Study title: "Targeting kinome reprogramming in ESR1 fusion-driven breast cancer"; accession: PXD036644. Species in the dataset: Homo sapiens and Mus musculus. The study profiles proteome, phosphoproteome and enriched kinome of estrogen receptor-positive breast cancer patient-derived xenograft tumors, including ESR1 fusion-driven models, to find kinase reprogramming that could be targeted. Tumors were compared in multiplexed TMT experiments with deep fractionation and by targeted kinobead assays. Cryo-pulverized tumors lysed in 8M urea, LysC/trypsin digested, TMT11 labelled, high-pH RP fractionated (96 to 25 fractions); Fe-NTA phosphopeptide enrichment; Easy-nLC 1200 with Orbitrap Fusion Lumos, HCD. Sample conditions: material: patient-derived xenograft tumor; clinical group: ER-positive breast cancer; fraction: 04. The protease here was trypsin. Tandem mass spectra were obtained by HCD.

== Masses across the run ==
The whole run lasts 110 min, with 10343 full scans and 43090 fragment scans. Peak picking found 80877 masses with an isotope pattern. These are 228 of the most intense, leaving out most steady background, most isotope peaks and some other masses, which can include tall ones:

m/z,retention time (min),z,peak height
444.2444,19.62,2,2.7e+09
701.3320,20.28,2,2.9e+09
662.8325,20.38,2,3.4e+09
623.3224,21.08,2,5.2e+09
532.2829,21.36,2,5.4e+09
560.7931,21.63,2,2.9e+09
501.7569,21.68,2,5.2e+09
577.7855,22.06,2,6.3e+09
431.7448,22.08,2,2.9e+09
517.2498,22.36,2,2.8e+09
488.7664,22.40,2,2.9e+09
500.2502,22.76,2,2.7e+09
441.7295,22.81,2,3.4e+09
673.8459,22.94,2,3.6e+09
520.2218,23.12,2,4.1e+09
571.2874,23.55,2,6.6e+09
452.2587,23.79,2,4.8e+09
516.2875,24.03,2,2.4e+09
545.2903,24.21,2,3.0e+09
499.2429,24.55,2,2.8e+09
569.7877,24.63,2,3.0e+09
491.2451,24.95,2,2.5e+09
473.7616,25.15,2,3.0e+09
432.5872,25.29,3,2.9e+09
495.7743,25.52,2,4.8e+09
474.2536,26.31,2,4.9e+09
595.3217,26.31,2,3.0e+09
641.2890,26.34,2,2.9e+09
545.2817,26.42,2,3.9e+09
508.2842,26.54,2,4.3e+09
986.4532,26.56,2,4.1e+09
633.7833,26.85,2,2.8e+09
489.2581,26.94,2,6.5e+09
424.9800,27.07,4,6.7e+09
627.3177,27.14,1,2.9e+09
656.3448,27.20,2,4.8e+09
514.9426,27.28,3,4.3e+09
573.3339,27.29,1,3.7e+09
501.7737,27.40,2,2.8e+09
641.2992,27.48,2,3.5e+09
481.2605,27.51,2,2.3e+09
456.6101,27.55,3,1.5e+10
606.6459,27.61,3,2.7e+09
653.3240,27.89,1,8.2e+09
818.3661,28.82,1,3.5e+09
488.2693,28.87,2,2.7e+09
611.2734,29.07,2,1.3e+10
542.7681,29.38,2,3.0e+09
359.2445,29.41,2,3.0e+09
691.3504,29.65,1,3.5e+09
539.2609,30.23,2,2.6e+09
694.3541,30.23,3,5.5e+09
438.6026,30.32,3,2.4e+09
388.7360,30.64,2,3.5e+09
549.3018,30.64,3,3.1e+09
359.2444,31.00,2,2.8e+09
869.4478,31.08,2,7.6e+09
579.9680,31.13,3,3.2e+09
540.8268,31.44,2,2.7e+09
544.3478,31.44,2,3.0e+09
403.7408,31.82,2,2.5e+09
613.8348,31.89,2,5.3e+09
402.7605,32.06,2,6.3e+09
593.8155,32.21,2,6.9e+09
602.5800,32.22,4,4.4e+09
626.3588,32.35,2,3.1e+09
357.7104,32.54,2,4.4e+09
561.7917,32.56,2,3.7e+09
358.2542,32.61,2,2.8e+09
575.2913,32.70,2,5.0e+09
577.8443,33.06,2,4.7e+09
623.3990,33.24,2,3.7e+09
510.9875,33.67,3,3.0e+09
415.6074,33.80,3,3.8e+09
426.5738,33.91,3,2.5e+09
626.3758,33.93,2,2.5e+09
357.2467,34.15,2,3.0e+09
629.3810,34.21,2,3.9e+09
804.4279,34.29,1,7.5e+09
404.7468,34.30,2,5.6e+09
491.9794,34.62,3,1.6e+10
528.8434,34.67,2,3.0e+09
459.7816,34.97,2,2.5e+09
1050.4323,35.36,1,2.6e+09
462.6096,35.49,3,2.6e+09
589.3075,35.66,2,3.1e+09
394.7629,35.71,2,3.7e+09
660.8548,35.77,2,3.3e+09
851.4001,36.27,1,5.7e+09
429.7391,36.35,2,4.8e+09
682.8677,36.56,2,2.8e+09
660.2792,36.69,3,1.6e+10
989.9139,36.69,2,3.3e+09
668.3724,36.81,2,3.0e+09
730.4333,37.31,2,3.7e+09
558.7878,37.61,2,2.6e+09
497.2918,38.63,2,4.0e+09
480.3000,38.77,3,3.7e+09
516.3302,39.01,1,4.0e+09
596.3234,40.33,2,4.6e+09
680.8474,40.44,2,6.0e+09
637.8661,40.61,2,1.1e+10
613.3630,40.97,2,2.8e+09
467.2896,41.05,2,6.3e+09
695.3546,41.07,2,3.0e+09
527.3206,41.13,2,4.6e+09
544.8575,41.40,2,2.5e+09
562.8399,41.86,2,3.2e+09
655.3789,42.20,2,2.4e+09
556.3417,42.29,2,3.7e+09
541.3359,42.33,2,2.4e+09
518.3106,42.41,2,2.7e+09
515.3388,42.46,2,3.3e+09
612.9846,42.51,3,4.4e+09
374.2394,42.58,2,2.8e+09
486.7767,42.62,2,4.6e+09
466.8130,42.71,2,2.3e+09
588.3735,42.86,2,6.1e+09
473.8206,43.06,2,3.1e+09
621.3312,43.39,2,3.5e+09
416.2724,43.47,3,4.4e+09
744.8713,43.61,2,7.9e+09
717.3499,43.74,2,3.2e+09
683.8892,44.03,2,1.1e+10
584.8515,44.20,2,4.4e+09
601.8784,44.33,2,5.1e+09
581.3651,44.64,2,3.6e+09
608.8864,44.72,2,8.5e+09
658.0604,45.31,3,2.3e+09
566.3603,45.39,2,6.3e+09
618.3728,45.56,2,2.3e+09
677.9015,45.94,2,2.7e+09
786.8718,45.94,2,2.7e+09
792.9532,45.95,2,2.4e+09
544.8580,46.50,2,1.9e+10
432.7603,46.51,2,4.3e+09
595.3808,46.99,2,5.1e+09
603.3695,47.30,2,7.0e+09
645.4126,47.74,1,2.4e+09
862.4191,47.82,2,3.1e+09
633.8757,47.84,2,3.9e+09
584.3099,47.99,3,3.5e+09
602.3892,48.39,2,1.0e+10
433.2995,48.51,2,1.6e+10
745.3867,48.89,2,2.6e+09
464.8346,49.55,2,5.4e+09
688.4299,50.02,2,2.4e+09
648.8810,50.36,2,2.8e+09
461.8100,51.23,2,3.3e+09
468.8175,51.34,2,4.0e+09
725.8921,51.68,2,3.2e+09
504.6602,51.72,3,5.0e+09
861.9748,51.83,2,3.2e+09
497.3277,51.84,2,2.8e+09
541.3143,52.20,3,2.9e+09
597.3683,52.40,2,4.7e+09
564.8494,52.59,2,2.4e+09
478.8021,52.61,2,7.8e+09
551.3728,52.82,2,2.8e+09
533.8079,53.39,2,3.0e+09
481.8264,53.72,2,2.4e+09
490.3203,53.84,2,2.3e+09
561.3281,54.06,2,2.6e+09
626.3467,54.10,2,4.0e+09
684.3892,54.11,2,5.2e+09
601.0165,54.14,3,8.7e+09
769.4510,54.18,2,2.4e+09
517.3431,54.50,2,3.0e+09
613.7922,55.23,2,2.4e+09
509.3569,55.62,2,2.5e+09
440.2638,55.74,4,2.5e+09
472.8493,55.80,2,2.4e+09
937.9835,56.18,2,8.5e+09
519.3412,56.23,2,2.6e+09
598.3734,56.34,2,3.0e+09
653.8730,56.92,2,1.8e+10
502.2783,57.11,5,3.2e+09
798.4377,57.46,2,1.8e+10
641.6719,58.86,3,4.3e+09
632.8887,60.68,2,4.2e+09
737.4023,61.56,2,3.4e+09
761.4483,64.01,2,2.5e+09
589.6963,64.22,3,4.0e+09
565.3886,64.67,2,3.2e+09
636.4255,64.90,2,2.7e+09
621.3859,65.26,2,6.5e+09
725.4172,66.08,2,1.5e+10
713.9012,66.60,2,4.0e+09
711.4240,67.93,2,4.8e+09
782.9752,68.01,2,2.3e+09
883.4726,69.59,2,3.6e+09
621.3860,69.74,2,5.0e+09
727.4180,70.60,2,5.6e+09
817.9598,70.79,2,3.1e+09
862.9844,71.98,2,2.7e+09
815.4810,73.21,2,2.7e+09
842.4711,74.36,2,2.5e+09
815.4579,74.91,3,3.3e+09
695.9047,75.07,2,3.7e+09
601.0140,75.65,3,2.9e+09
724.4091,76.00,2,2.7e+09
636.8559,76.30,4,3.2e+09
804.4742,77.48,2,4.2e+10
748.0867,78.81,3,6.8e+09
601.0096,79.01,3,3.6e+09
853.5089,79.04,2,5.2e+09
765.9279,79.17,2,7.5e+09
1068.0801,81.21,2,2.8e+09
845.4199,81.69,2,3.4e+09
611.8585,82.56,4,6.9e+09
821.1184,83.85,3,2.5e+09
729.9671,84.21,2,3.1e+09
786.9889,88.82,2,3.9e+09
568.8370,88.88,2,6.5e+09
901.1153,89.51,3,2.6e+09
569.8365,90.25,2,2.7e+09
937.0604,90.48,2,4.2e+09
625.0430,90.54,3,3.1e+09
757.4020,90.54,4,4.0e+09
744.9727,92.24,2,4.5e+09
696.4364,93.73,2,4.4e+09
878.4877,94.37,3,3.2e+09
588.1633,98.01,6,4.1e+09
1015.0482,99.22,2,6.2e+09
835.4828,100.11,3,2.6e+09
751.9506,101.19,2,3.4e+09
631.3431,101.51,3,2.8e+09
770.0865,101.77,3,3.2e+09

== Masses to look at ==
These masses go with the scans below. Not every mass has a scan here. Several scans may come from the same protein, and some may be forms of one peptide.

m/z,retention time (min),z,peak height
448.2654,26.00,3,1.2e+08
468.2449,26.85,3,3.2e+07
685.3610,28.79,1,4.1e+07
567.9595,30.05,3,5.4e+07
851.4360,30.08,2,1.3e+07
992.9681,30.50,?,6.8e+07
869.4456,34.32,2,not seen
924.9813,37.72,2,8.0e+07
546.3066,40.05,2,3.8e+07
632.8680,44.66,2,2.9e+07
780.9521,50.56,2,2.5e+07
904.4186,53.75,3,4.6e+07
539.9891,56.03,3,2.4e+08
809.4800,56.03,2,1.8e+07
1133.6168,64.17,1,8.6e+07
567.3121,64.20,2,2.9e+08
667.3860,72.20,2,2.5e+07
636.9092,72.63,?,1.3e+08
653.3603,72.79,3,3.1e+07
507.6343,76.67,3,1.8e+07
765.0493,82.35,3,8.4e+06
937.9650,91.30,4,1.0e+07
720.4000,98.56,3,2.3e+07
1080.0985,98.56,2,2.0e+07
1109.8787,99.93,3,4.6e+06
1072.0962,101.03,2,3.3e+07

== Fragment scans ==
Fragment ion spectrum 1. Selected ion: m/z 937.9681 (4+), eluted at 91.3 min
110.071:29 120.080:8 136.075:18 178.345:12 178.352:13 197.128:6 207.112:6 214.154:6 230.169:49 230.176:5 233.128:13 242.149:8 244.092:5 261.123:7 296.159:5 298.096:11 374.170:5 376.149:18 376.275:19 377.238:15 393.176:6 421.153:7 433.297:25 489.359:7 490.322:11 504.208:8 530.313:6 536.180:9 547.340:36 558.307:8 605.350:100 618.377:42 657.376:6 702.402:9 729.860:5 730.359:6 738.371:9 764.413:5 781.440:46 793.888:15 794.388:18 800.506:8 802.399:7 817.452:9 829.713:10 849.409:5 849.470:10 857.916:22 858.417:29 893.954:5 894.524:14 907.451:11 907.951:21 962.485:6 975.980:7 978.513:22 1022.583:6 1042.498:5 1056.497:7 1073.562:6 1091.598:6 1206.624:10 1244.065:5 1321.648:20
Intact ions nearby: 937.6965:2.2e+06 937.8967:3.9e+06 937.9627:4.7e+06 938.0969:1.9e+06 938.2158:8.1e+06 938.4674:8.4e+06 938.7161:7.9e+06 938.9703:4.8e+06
ID: (tmt)-FLDPFEIDDHQQVHC(cam)PYDQLQIYANGK(tmt)
P(correct): 0.99
Other contenders: none found
From: Complement C1r-A subcomponent (C1ra, Q8CG16, Mus musculus) (or a close relative)
Labelled peaks: imm. H (110.07), imm. F (120.08), imm. Y (136.08), QL-CO internal (214.15), tag ion (230.17), PY-CO internal (233.13), QL internal (242.15), DQ internal (244.09), PY internal (261.12), HC(cam) internal (298.10), PFE internal (374.17), PYD internal (376.15), y1 (376.28), b1 (377.24), C(cam)PY internal (421.15), y2 (433.30), b2 (490.32), PYDQ internal (504.21), y3-NH3 (530.31), C(cam)PYD internal (536.18), y3 (547.34), b3 (605.35), y4 (618.38), b4 (702.40), b10(2+) (729.86), b10(2+)+i (730.36), y5-NH3 (764.41), y5 (781.44), b11(2+) (793.89), b11(2+)+i (794.39), b12-NH3(2+) (849.41), b5 (849.47), b12(2+) (857.92), b12(2+)+i (858.42), y6 (894.52), b13(2+) (907.45), b13(2+)+i (907.95), b14(2+) (975.98), b6 (978.51), y7 (1022.58), b7 (1091.60), b8 (1206.62), b9 (1321.65)

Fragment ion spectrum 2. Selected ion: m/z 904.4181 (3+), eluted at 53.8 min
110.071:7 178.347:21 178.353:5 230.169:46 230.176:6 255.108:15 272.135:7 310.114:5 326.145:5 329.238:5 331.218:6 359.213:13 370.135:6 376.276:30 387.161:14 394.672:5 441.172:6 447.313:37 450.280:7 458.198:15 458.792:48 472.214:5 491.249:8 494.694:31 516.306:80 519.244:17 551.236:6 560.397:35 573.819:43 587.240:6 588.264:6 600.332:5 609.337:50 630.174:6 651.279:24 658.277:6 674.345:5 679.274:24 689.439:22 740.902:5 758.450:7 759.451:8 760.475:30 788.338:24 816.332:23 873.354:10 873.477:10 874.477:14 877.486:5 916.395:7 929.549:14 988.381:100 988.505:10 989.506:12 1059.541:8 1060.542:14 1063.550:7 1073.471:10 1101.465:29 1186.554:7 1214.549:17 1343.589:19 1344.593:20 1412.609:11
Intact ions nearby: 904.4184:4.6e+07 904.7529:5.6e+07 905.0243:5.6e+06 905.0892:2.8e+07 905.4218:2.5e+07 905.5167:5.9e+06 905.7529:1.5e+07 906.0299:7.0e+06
ID: (tmt)-DAMEQC(cam)HNYN(deam)ARLC(cam)AERSVR at M+1
P(correct): 0.25
Other contenders: none found
From: Zinc finger protein ubi-d4 (DPF2, Q92785, Homo sapiens), if the peptide is right
Labelled peaks: imm. H (110.07), tag ion (230.17), b7(2+) (551.24), y9(2+) (573.82), y10-H2O(2+) (600.33), y10(2+) (609.34), y17-H2O(2+) (1073.47), b7 (1101.47)

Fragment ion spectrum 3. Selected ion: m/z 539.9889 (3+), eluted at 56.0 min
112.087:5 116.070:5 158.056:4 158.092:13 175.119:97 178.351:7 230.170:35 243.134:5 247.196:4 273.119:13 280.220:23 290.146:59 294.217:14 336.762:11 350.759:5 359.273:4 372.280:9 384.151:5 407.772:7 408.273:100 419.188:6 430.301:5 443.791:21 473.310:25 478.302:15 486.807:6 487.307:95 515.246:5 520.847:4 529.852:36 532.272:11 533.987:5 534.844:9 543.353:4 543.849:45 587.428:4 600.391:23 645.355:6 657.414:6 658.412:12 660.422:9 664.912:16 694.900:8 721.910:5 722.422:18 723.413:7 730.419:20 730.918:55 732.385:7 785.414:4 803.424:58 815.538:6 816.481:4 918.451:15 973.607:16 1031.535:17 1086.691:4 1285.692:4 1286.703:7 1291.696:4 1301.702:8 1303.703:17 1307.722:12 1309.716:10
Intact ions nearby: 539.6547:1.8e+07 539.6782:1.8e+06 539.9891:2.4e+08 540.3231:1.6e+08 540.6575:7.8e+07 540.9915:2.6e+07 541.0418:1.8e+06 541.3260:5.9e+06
ID: (tmt)-K(tmt)LDASILEDR
P(correct): 0.99
Other contenders: none found
From: Zinc finger protein ubi-d4 (DPF2, Q92785, Homo sapiens)
Labelled peaks: imm. R-NH3 (112.09), y1-NH3 (158.09), y1 (175.12), tag ion (230.17), LE internal (243.13), y2-NH3 (273.12), y2 (290.15), b1(2+) (294.22), b2(2+) (350.76), b3(2+) (408.27), y3 (419.19), b4(2+) (443.79), b5-H2O(2+) (478.30), b5(2+) (487.31), y4-NH3 (515.25), y4 (532.27), precursor-H2O(3+) (533.99), b6-H2O(2+) (534.84), b6(2+) (543.85), b1 (587.43), b7(2+) (600.39), y5 (645.36), b8(2+) (664.91), b9(2+) (722.42), y6 (732.39), y7-H2O (785.41), y7 (803.42), b3 (815.54), y8 (918.45), b5 (973.61), y9 (1031.54), b6 (1086.69)

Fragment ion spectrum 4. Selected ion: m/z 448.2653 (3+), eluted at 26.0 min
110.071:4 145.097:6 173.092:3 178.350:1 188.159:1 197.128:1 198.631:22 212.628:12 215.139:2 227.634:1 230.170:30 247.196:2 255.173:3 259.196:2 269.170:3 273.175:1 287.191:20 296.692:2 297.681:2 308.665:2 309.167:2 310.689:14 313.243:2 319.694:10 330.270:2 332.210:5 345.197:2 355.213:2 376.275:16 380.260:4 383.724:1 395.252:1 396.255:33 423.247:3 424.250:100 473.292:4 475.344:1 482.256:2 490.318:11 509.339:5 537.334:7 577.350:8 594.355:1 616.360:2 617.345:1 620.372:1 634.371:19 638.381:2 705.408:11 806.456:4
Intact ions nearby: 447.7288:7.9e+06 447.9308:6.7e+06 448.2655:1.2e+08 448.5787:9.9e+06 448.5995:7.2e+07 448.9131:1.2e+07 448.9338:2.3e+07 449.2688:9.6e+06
ID: (tmt)-GHITAGSNK(tmt)
P(correct): 0.99
Other contenders: none found
From: Prostaglandin reductase 2 (PTGR2, Q8N8N7, Homo sapiens)
Labelled peaks: imm. H (110.07), TA-CO internal (145.10), TA internal (173.09), IT-H2O internal (197.13), b2(2+) (212.63), IT internal (215.14), tag ion (230.17), a1 (259.20), b3(2+) (269.17), b1 (287.19), b4-H2O(2+) (310.69), b4(2+) (319.69), b5(2+) (355.21), y1 (376.28), b6(2+) (383.72), a2 (396.26), b2 (424.25), y2-NH3 (473.29), y2 (490.32), a3 (509.34), b3 (537.33), y3 (577.35), y4-H2O (616.36), y4-NH3 (617.35), b4-H2O (620.37), y4 (634.37), b4 (638.38), y5 (705.41), y6 (806.46)

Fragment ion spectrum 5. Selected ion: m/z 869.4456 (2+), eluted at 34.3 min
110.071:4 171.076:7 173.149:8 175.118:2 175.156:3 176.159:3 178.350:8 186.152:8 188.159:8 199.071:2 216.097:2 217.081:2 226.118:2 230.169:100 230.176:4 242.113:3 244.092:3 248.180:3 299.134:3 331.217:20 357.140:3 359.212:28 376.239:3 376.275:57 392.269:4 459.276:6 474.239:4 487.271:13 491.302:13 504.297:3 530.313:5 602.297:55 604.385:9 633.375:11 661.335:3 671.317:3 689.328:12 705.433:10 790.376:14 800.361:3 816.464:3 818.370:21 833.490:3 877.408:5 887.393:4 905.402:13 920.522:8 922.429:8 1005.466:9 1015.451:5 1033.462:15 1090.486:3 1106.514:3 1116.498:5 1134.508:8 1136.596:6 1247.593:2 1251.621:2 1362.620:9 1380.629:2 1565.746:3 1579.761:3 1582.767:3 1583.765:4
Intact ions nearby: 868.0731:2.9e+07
ID: (tmt)-EQDSESQTLDK(tmt)
P(correct): 0.99
Other contenders: none found
From: Caspase-8 (CASP8, Q14790, Homo sapiens)
Labelled peaks: SE-H2O internal (199.07), SQ internal (216.10), SE internal (217.08), tag ion (230.17), QD internal (244.09), a1 (331.22), b1 (359.21), y1 (376.28), a2 (459.28), b2 (487.27), y2 (491.30), b3 (602.30), y3 (604.39), a4 (661.34), b4-H2O (671.32), b4 (689.33), y4 (705.43), a5 (790.38), b5-H2O (800.36), y5-NH3 (816.46), b5 (818.37), y5 (833.49), a6 (877.41), b6-H2O (887.39), b6 (905.40), y6 (920.52), a7 (1005.47), b7-H2O (1015.45), b7 (1033.46), a8 (1106.51), b8-H2O (1116.50), b8 (1134.51), y8 (1136.60), b9 (1247.59), y9 (1251.62), b10 (1362.62)

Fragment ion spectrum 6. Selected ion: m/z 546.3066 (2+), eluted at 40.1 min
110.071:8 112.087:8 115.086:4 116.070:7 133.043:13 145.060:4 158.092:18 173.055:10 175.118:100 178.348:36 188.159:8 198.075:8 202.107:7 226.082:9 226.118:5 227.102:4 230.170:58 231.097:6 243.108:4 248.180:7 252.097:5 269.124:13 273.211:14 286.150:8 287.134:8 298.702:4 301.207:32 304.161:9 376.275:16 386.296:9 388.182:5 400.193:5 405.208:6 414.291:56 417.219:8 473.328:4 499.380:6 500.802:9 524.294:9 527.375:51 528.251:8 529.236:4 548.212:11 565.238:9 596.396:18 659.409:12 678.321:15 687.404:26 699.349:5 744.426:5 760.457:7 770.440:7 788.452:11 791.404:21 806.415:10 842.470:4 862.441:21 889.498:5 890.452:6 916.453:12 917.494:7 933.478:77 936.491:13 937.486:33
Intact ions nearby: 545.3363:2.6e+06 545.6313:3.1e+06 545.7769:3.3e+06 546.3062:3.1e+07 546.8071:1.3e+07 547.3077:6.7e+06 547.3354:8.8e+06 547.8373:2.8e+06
ID: (tmt)-ALLC(cam)TER
P(correct): 0.99
Other contenders: none found
From: Acyl-coenzyme A thioesterase 13 (ACOT13, Q9NPJ3, Homo sapiens)
Labelled peaks: imm. R-NH3 (112.09), imm. C(cam) (133.04), y1-NH3 (158.09), y1 (175.12), tag ion (230.17), TE internal (231.10), a1 (273.21), y2-H2O (286.15), y2-NH3 (287.13), b1 (301.21), y2 (304.16), a2 (386.30), y3-NH3 (388.18), y3 (405.21), b2 (414.29), a3 (499.38), b3 (527.38), y4-NH3 (548.21), y4 (565.24), a4 (659.41), y5 (678.32), b4 (687.40), a5 (760.46), b5-H2O (770.44), b5 (788.45), y6 (791.40), a6 (889.50), b6 (917.49)

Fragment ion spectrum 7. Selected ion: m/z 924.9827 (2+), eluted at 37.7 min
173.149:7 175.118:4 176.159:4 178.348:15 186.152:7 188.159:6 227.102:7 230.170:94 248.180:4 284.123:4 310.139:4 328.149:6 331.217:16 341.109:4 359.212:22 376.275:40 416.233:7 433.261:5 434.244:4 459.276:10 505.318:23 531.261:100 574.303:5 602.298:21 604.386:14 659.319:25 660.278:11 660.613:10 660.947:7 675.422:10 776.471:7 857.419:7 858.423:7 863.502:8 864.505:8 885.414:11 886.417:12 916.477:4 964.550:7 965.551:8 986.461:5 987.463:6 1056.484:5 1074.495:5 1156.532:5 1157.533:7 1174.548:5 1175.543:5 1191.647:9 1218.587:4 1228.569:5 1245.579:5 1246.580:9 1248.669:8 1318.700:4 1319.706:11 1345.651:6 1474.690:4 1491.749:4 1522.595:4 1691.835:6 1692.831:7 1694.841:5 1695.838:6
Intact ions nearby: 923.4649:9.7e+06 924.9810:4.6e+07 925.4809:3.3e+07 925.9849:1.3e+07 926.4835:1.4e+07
ID: (tmt)-EGDAGPETSTAVEK(tmt)
P(correct): 0.99
Other contenders: none found
From: Transmembrane protein 128 (TMEM128, Q5BJH2, Homo sapiens)
Labelled peaks: PE internal (227.10), tag ion (230.17), GPE internal (284.12), PET-H2O internal (310.14), PET internal (328.15), a1 (331.22), b1 (359.21), y1 (376.28), b2 (416.23), y2 (505.32), b3 (531.26), a4 (574.30), b4 (602.30), y3 (604.39), b5 (659.32), y4 (675.42), y5 (776.47), a7 (857.42), a7+i (858.42), y6 (863.50), y6+i (864.51), b7 (885.41), b7+i (886.42), precursor-NH3(2+) (916.48), y7 (964.55), y7+i (965.55), b8 (986.46), b8+i (987.46), b10-H2O (1156.53), b10 (1174.55), b10+i (1175.54), b11 (1245.58), y11 (1318.70)

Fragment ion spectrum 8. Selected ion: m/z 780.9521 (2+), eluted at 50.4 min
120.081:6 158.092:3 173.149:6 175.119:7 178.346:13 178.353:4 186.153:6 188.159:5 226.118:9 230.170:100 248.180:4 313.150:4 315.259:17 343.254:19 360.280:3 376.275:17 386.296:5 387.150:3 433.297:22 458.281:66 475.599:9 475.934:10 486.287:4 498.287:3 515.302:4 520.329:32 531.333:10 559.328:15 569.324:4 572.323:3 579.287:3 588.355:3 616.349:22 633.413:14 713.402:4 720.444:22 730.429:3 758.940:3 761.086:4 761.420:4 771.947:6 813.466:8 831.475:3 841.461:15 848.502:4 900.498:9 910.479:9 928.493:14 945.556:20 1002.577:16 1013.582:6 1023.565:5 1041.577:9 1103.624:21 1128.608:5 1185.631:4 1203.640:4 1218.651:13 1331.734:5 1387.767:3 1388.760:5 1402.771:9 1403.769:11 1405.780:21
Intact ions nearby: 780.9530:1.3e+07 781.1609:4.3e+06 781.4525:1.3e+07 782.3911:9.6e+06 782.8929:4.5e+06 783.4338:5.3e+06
ID: (tmt)-LDTGPQSLSGK(tmt)
P(correct): 0.99
Other contenders: none found
From: General transcription factor IIF subunit 1 (GTF2F1, P35269, Homo sapiens)
Labelled peaks: PQ internal (226.12), tag ion (230.17), PQS internal (313.15), a1 (315.26), b1 (343.25), y1 (376.28), y2 (433.30), b2 (458.28), y3 (520.33), a3 (531.33), b3 (559.33), a4 (588.36), b4 (616.35), y4 (633.41), b5 (713.40), y5 (720.44), precursor-H2O(2+) (771.95), a6 (813.47), y6-NH3 (831.48), b6 (841.46), y6 (848.50), a7 (900.50), b7-H2O (910.48), b7 (928.49), y7 (945.56), y8 (1002.58), a8 (1013.58), b8-H2O (1023.57), b8 (1041.58), y9 (1103.62), b9 (1128.61), b10 (1185.63), y10 (1218.65)

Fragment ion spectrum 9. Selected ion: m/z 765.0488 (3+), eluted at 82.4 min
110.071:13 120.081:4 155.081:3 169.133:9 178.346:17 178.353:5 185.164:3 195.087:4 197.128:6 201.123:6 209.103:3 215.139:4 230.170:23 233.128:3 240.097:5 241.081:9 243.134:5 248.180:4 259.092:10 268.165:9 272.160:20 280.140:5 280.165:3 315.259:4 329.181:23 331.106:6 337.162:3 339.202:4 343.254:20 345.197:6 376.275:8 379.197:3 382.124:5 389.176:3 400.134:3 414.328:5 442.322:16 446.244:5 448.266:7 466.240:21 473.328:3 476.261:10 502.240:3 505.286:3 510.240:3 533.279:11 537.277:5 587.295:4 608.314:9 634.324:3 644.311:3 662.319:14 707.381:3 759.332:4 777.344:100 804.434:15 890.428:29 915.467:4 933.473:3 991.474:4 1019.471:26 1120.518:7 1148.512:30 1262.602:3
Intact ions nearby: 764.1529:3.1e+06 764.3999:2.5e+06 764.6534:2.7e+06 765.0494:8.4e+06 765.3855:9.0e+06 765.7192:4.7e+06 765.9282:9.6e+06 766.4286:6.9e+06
ID: no peptide assigned

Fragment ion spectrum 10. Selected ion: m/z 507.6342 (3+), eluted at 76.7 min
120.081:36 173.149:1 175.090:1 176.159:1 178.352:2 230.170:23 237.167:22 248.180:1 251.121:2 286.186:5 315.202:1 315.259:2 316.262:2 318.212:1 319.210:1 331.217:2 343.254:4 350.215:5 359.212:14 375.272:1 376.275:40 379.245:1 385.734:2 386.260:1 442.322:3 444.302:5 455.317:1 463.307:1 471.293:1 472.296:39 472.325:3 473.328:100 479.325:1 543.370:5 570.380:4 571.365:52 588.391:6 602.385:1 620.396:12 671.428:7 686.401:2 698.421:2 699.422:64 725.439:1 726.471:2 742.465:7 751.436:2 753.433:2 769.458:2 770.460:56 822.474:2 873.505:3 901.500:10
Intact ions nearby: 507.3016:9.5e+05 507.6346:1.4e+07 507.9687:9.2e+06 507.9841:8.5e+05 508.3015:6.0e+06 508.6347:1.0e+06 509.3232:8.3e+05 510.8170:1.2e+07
ID: (tmt)-ELVQAMFPK(tmt)
P(correct): 0.99
Other contenders: none found
From: Ataxin-10 (ATXN10, Q9UBB4, Homo sapiens)
Labelled peaks: imm. F (120.08), tag ion (230.17), y2(2+) (237.17), a1 (331.22), b1 (359.21), y1 (376.28), a2 (444.30), y2-H2O (455.32), b2 (472.30), y2 (473.33), a3 (543.37), b3 (571.37), y3-H2O (602.39), y3 (620.40), a4 (671.43), b4 (699.42), a5 (742.47), y4 (751.44), b5-NH3 (753.43), b5 (770.46), y5 (822.47), a6 (873.51), b6 (901.50)

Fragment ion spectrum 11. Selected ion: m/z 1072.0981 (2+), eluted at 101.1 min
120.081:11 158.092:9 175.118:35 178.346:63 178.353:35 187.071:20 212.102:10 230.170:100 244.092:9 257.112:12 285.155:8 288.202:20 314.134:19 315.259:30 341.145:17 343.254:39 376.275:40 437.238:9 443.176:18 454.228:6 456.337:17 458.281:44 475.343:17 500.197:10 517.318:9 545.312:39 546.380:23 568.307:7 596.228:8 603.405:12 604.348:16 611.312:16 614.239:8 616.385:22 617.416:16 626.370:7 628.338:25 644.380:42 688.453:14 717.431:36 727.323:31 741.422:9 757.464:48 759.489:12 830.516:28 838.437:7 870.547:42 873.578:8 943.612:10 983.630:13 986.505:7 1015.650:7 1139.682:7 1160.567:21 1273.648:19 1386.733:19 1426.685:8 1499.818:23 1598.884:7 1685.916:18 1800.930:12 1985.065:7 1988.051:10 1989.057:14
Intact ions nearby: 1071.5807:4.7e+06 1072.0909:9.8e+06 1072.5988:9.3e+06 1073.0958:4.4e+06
ID: (tmt)-LDSVLLLSSMNLPGGELR
P(correct): 0.99
Other contenders: none found
From: Exosome complex component RRP4 (EXOSC2, Q13868, Homo sapiens)
Labelled peaks: y1-NH3 (158.09), y1 (175.12), GE internal (187.07), PGG internal (212.10), tag ion (230.17), GGE internal (244.09), y2 (288.20), a1 (315.26), PGGE internal (341.15), b1 (343.25), PGGEL internal (454.23), b2 (458.28), a3 (517.32), b3 (545.31), y6-NH3 (611.31), a4 (616.39), b4-H2O (626.37), y6 (628.34), b4 (644.38), y7 (741.42), b5 (757.46), y8-NH3 (838.44), b6 (870.55), b7 (983.63), y9 (986.51), b9-H2O (1139.68), y11 (1160.57), y12 (1273.65), y13 (1386.73), y14 (1499.82), y15 (1598.88), y16 (1685.92), y17 (1800.93)

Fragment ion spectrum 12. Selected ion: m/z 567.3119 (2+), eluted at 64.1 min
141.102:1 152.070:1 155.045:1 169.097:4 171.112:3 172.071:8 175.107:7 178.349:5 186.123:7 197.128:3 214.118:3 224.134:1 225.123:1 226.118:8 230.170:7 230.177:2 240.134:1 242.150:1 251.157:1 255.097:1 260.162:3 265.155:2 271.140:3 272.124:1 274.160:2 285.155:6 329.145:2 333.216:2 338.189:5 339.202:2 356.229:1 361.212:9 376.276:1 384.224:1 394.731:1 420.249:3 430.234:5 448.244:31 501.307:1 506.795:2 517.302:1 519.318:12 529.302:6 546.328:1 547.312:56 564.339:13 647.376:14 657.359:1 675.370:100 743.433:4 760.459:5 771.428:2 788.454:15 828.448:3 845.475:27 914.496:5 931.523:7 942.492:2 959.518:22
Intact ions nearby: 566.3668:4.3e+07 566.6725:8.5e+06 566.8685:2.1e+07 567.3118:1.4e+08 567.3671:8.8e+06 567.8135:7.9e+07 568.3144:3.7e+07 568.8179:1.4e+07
ID: (tmt)-MSVQLGNVG
P(correct): 0.99
Other contenders: none found
From: Asporin (Aspn, Q99MQ4, Mus musculus)
Labelled peaks: LG internal (171.11), GN internal (172.07), y2 (175.11), NV-CO internal (186.12), NV internal (214.12), tag ion (230.17), QL internal (242.15), y3-H2O (271.14), y3-NH3 (272.12), LGN internal (285.16), y4-NH3 (329.15), a1 (333.22), b1 (361.21), LGNV internal (384.22), a2 (420.25), b2-H2O (430.23), b2 (448.24), a3 (519.32), b3-H2O (529.30), b3 (547.31), a4 (647.38), b4-H2O (657.36), b4 (675.37), a5 (760.46), b5-NH3 (771.43), b5 (788.45), b6-NH3 (828.45), b6 (845.48), a7 (931.52), b7-NH3 (942.49), b7 (959.52)

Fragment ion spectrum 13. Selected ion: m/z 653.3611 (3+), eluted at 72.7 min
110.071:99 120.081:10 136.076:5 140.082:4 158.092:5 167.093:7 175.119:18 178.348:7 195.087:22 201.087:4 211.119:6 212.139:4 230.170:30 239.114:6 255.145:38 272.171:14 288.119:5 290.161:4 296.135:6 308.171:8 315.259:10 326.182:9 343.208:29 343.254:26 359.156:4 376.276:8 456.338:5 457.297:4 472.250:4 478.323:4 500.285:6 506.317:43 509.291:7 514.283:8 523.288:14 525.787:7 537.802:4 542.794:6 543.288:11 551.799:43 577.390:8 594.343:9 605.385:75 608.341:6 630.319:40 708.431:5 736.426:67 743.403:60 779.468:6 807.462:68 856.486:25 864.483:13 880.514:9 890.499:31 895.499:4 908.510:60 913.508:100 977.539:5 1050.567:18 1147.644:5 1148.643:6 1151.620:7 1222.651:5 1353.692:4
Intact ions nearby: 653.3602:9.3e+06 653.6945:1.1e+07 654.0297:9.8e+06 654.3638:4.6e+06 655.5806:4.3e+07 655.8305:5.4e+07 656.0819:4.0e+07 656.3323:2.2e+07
ID: (tmt)-IYVMATHGILSAEAPR
P(correct): 0.99
Other contenders: none found
From: Phosphoribosyl pyrophosphate synthase-associated protein 1 (PRPSAP1, Q14558, Homo sapiens)
Labelled peaks: imm. H (110.07), imm. Y (136.08), y1-NH3 (158.09), HG-CO internal (167.09), y1 (175.12), HG internal (195.09), AE internal (201.09), TH-CO internal (211.12), tag ion (230.17), TH internal (239.11), y2-NH3 (255.15), y2 (272.17), SAE internal (288.12), THG internal (296.14), HGI internal (308.17), a1 (315.26), y3-NH3 (326.18), y3 (343.21), b1 (343.25), SAEA internal (359.16), y4 (472.25), a2 (478.32), b2 (506.32), b7-H2O(2+) (514.28), b7(2+) (523.29), y10(2+) (525.79), b8-H2O(2+) (542.79), y5 (543.29), b8(2+) (551.80), a3 (577.39), b3 (605.39), b9(2+) (608.34), y6 (630.32), a4 (708.43), b4 (736.43), y7 (743.40), a5 (779.47), b5 (807.46), y8 (856.49), a6 (880.51), b6-H2O (890.50), y9-H2O (895.50), b6 (908.51), y9 (913.51), y10 (1050.57), y11 (1151.62), y12 (1222.65), y13 (1353.69)

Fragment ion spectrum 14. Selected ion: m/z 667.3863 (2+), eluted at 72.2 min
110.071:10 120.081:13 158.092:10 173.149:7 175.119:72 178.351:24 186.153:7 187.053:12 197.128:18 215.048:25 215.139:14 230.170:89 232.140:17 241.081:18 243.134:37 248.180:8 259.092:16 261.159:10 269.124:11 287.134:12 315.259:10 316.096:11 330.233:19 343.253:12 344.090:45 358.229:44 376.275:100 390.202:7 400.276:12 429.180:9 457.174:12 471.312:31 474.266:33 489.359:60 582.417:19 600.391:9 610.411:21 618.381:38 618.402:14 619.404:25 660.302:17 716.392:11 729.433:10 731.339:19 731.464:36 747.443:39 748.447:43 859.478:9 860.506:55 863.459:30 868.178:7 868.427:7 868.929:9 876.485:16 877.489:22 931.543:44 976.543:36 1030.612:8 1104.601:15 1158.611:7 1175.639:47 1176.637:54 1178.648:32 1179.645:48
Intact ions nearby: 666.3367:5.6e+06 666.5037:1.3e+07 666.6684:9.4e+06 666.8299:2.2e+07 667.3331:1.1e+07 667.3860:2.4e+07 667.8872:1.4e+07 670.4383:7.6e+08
ID: (tmt)-QLFLEAVER
P(correct): 0.99
Other contenders: none found
From: Transport and Golgi organization protein 2 homolog (TANGO2, Q6ICL3, Homo sapiens)
Labelled peaks: imm. F (120.08), y1-NH3 (158.09), y1 (175.12), tag ion (230.17), y2-NH3 (287.13), a1 (330.23), b1 (358.23), FLE internal (390.20), b2 (471.31), y4 (474.27), b3 (618.38), y6 (716.39), b4 (731.46), b5 (860.51), y7 (863.46), b6 (931.54), y8 (976.54), b7 (1030.61)

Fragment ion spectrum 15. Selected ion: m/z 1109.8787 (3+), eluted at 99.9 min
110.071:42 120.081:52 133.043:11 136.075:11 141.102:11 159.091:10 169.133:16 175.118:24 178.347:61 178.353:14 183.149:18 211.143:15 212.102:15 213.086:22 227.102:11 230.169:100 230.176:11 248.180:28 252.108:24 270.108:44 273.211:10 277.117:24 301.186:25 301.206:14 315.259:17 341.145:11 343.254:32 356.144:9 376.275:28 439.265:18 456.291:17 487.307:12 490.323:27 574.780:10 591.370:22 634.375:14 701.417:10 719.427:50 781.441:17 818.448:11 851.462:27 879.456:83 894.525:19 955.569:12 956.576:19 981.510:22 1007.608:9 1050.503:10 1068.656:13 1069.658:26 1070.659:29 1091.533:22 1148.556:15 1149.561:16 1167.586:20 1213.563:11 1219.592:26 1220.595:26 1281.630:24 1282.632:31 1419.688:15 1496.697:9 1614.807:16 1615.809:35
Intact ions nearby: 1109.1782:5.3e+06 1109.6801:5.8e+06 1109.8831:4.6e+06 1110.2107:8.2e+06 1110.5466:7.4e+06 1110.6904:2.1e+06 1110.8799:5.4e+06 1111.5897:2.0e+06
ID: (tmt)-IFTQC(cam)PDGAFEAFPVHNWYNFTPLAR
P(correct): 0.99
Other contenders: none found
From: General transcription factor IIF subunit 1 (GTF2F1, P35269, Homo sapiens)
Labelled peaks: imm. H (110.07), imm. F (120.08), imm. C(cam) (133.04), imm. Y (136.08), imm. W (159.09), y1 (175.12), PL-CO internal (183.15), PL internal (211.14), PD internal (213.09), tag ion (230.17), HN internal (252.11), PDG internal (270.11), FE internal (277.12), a1 (315.26), PDGA internal (341.15), b1 (343.25), y4-NH3 (439.27), y4 (456.29), b2 (490.32), b3 (591.37), b4-H2O (701.42), b4 (719.43), y7 (818.45), a5 (851.46), b5 (879.46), y8 (981.51), b7 (1091.53), b8 (1148.56), b8+i (1149.56), y9 (1167.59), b9 (1219.59), b9+i (1220.60), y10 (1281.63), y10+i (1282.63), y13 (1614.81)

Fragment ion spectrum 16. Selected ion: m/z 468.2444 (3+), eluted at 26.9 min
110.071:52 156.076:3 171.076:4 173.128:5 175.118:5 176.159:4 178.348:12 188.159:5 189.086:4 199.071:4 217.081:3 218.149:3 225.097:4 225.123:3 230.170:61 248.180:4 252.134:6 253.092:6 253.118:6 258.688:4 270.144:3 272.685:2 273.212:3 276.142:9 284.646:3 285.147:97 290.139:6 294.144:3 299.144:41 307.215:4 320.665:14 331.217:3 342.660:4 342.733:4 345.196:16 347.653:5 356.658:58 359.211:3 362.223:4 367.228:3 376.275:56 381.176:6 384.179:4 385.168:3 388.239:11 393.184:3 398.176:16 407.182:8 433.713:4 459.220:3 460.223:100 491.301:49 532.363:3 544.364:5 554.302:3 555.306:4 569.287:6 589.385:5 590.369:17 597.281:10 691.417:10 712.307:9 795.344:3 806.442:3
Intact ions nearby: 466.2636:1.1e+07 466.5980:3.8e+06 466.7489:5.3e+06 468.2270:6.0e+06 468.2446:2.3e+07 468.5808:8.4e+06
ID: (tmt)-DDHDTVDK(tmt)
P(correct): 0.99
Other contenders: none found
From: Heterogeneous nuclear ribonucleoprotein A3 (HNRNPA3, P51991, Homo sapiens)
Labelled peaks: imm. H (110.07), DT-CO internal (189.09), DT-H2O internal (199.07), DT internal (217.08), DH-CO internal (225.10), tag ion (230.17), DH internal (253.09), b3-H2O(2+) (290.14), b3(2+) (299.14), b1 (345.20), b4-H2O(2+) (347.65), b4(2+) (356.66), y1 (376.28), b5-H2O(2+) (398.18), b5(2+) (407.18), b2 (460.22), y2 (491.30), a3 (569.29), y3 (590.37), b3 (597.28), y4 (691.42), b4 (712.31), b5-H2O (795.34), y5 (806.44)

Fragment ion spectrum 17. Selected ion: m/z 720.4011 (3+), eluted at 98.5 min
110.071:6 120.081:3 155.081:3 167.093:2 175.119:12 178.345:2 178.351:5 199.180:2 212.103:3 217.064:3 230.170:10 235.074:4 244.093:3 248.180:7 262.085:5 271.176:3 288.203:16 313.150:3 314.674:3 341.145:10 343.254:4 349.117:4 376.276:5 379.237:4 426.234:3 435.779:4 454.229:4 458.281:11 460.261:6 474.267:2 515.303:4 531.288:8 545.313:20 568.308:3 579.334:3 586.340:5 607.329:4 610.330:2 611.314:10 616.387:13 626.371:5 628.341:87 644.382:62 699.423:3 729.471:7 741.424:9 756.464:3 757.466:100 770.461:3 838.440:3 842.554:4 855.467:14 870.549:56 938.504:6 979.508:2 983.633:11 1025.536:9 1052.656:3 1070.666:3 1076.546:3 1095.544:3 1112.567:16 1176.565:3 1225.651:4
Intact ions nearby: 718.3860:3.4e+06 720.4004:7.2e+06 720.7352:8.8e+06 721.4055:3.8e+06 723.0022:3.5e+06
Compared with scan 11, the neutral mass is about 16.00 Da heavier. The peaks in common include that scan's b4, b5, b6, b7, y1, y2, y6 and y7. Shifted by that mass: scan 11's y11 to 1176.57.
ID: (tmt)-LDSVLLLSSM(ox)NLPGGELR
P(correct): 0.99
Other contenders: none found
From: Exosome complex component RRP4 (EXOSC2, Q13868, Homo sapiens)
Labelled peaks: PG internal (155.08), y1 (175.12), PGG internal (212.10), SM(ox)-H2O internal (217.06), tag ion (230.17), SM(ox) internal (235.07), GGE internal (244.09), M(ox)N internal (262.09), y2-NH3 (271.18), y2 (288.20), y6(2+) (314.67), PGGE internal (341.15), b1 (343.25), SM(ox)N internal (349.12), PGGEL internal (454.23), b2 (458.28), y4 (474.27), y5 (531.29), b3 (545.31), y6-H2O (610.33), y6-NH3 (611.31), a4 (616.39), b4-H2O (626.37), y6 (628.34), b4 (644.38), a5 (729.47), y7 (741.42), b5 (757.47), y8-NH3 (838.44), a6 (842.55), y8 (855.47), b6 (870.55), y9-CH4SO (938.50), b7 (983.63), y10-CH4SO (1025.54), b8-H2O (1052.66), b8 (1070.67), y11-CH4SO (1112.57), y11 (1176.57), y12-CH4SO (1225.65)

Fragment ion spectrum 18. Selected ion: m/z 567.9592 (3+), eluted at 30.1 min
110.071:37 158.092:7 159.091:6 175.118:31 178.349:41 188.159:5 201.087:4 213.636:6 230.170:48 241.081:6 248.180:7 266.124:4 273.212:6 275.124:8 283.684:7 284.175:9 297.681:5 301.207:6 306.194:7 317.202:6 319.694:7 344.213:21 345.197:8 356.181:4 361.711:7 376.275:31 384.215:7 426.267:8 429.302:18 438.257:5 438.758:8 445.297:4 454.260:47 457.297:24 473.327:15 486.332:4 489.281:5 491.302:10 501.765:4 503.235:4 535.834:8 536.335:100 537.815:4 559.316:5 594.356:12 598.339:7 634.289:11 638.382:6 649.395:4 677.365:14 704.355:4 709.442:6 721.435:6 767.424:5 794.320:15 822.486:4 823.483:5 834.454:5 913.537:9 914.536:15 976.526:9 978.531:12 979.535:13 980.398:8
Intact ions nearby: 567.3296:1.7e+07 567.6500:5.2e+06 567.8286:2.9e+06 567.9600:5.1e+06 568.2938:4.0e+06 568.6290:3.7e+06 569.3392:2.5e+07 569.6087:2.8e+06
ID: (tmt)-SHLAEEEGEDK(tmt)
P(correct): 0.99
Other contenders: none found
From: Zinc finger protein ubi-d4 (DPF2, Q92785, Homo sapiens)
Labelled peaks: imm. H (110.07), tag ion (230.17), b3(2+) (284.18), b1 (317.20), b4(2+) (319.69), y1 (376.28), b5(2+) (384.22), a2 (426.27), b2 (454.26), y2 (491.30), b4 (638.38), y4 (677.37), b5 (767.42)

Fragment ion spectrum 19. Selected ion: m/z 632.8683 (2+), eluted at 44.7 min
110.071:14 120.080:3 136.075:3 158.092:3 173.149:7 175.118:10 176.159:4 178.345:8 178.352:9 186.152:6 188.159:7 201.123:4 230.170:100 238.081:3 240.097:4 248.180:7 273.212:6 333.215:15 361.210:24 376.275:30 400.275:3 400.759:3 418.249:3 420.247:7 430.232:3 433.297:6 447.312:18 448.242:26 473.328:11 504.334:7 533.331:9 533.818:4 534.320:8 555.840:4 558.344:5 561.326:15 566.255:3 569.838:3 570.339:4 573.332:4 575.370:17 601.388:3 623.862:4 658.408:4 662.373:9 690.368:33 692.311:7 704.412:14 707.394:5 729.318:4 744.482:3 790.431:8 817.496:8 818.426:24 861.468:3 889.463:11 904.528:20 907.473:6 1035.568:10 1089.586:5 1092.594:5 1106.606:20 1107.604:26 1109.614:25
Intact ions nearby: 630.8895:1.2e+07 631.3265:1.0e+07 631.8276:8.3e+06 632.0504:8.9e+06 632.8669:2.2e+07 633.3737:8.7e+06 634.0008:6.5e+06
ID: (tmt)-MSLEQAK(tmt)
P(correct): 0.99
Other contenders: none found
From: mRNA cap guanine-N(7) methyltransferase (RNMT, O43148, Homo sapiens)
Labelled peaks: SL internal (201.12), tag ion (230.17), a1 (333.22), b1 (361.21), y1 (376.28), a2 (420.25), b2-H2O (430.23), y2 (447.31), b2 (448.24), a3 (533.33), y3-NH3 (558.34), b3 (561.33), y3 (575.37), precursor-H2O(2+) (623.86), a4 (662.37), b4 (690.37), y4 (704.41), a5 (790.43), y5 (817.50), b5 (818.43), a6 (861.47), b6 (889.46), y6 (904.53)

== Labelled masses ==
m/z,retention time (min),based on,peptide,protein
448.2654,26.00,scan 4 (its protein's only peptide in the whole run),(tmt)-GHITAGSNK(tmt),PTGR2 (rests on one peptide)
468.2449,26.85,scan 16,(tmt)-DDHDTVDK(tmt),HNRNPA3
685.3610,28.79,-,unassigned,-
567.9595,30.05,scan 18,(tmt)-SHLAEEEGEDK(tmt),DPF2
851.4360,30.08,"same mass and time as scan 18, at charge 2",(tmt)-SHLAEEEGEDK(tmt),DPF2
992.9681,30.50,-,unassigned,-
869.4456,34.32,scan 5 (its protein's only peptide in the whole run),(tmt)-EQDSESQTLDK(tmt),CASP8 (rests on one peptide)
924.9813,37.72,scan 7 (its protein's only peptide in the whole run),(tmt)-EGDAGPETSTAVEK(tmt),TMEM128 (rests on one peptide)
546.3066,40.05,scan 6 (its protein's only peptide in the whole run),(tmt)-ALLC(cam)TER,ACOT13 (rests on one peptide)
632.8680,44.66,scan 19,(tmt)-MSLEQAK(tmt),RNMT
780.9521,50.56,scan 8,(tmt)-LDTGPQSLSGK(tmt),GTF2F1
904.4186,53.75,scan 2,(tmt)-DAMEQC(cam)HNYN(deam)ARLC(cam)AERSVR at M+1 (only a guess),"DPF2, if the peptide is right"
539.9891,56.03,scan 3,(tmt)-K(tmt)LDASILEDR,DPF2
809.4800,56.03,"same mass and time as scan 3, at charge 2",(tmt)-K(tmt)LDASILEDR,DPF2
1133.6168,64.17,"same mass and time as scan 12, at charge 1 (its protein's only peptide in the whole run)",(tmt)-MSVQLGNVG,Aspn (rests on one peptide)
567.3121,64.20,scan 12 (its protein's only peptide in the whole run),(tmt)-MSVQLGNVG,Aspn (rests on one peptide)
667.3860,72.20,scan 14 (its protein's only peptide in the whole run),(tmt)-QLFLEAVER,TANGO2 (rests on one peptide)
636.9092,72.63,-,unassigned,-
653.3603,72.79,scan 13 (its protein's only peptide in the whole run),(tmt)-IYVMATHGILSAEAPR,PRPSAP1 (rests on one peptide)
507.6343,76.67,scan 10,(tmt)-ELVQAMFPK(tmt),ATXN10
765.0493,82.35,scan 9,unassigned,-
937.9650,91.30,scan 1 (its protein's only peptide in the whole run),(tmt)-FLDPFEIDDHQQVHC(cam)PYDQLQIYANGK(tmt),C1ra (or a close relative) (rests on one peptide)
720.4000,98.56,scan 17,(tmt)-LDSVLLLSSM(ox)NLPGGELR,EXOSC2
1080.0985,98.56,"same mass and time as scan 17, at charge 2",(tmt)-LDSVLLLSSM(ox)NLPGGELR,EXOSC2
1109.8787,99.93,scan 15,(tmt)-IFTQC(cam)PDGAFEAFPVHNWYNFTPLAR,GTF2F1
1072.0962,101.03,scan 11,(tmt)-LDSVLLLSSMNLPGGELR,EXOSC2

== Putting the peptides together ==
- Scans 3 and 18: 2 peptides of Zinc finger protein ubi-d4 (DPF2, Q92785, Homo sapiens). These scans cover residues 196-205 and 231-241 of its 391 residues. Scan 2 may belong here too.
- Scans 8 and 15: 2 peptides of General transcription factor IIF subunit 1 (GTF2F1, P35269, Homo sapiens). These scans cover residues 126-151 and 425-435 of its 517 residues.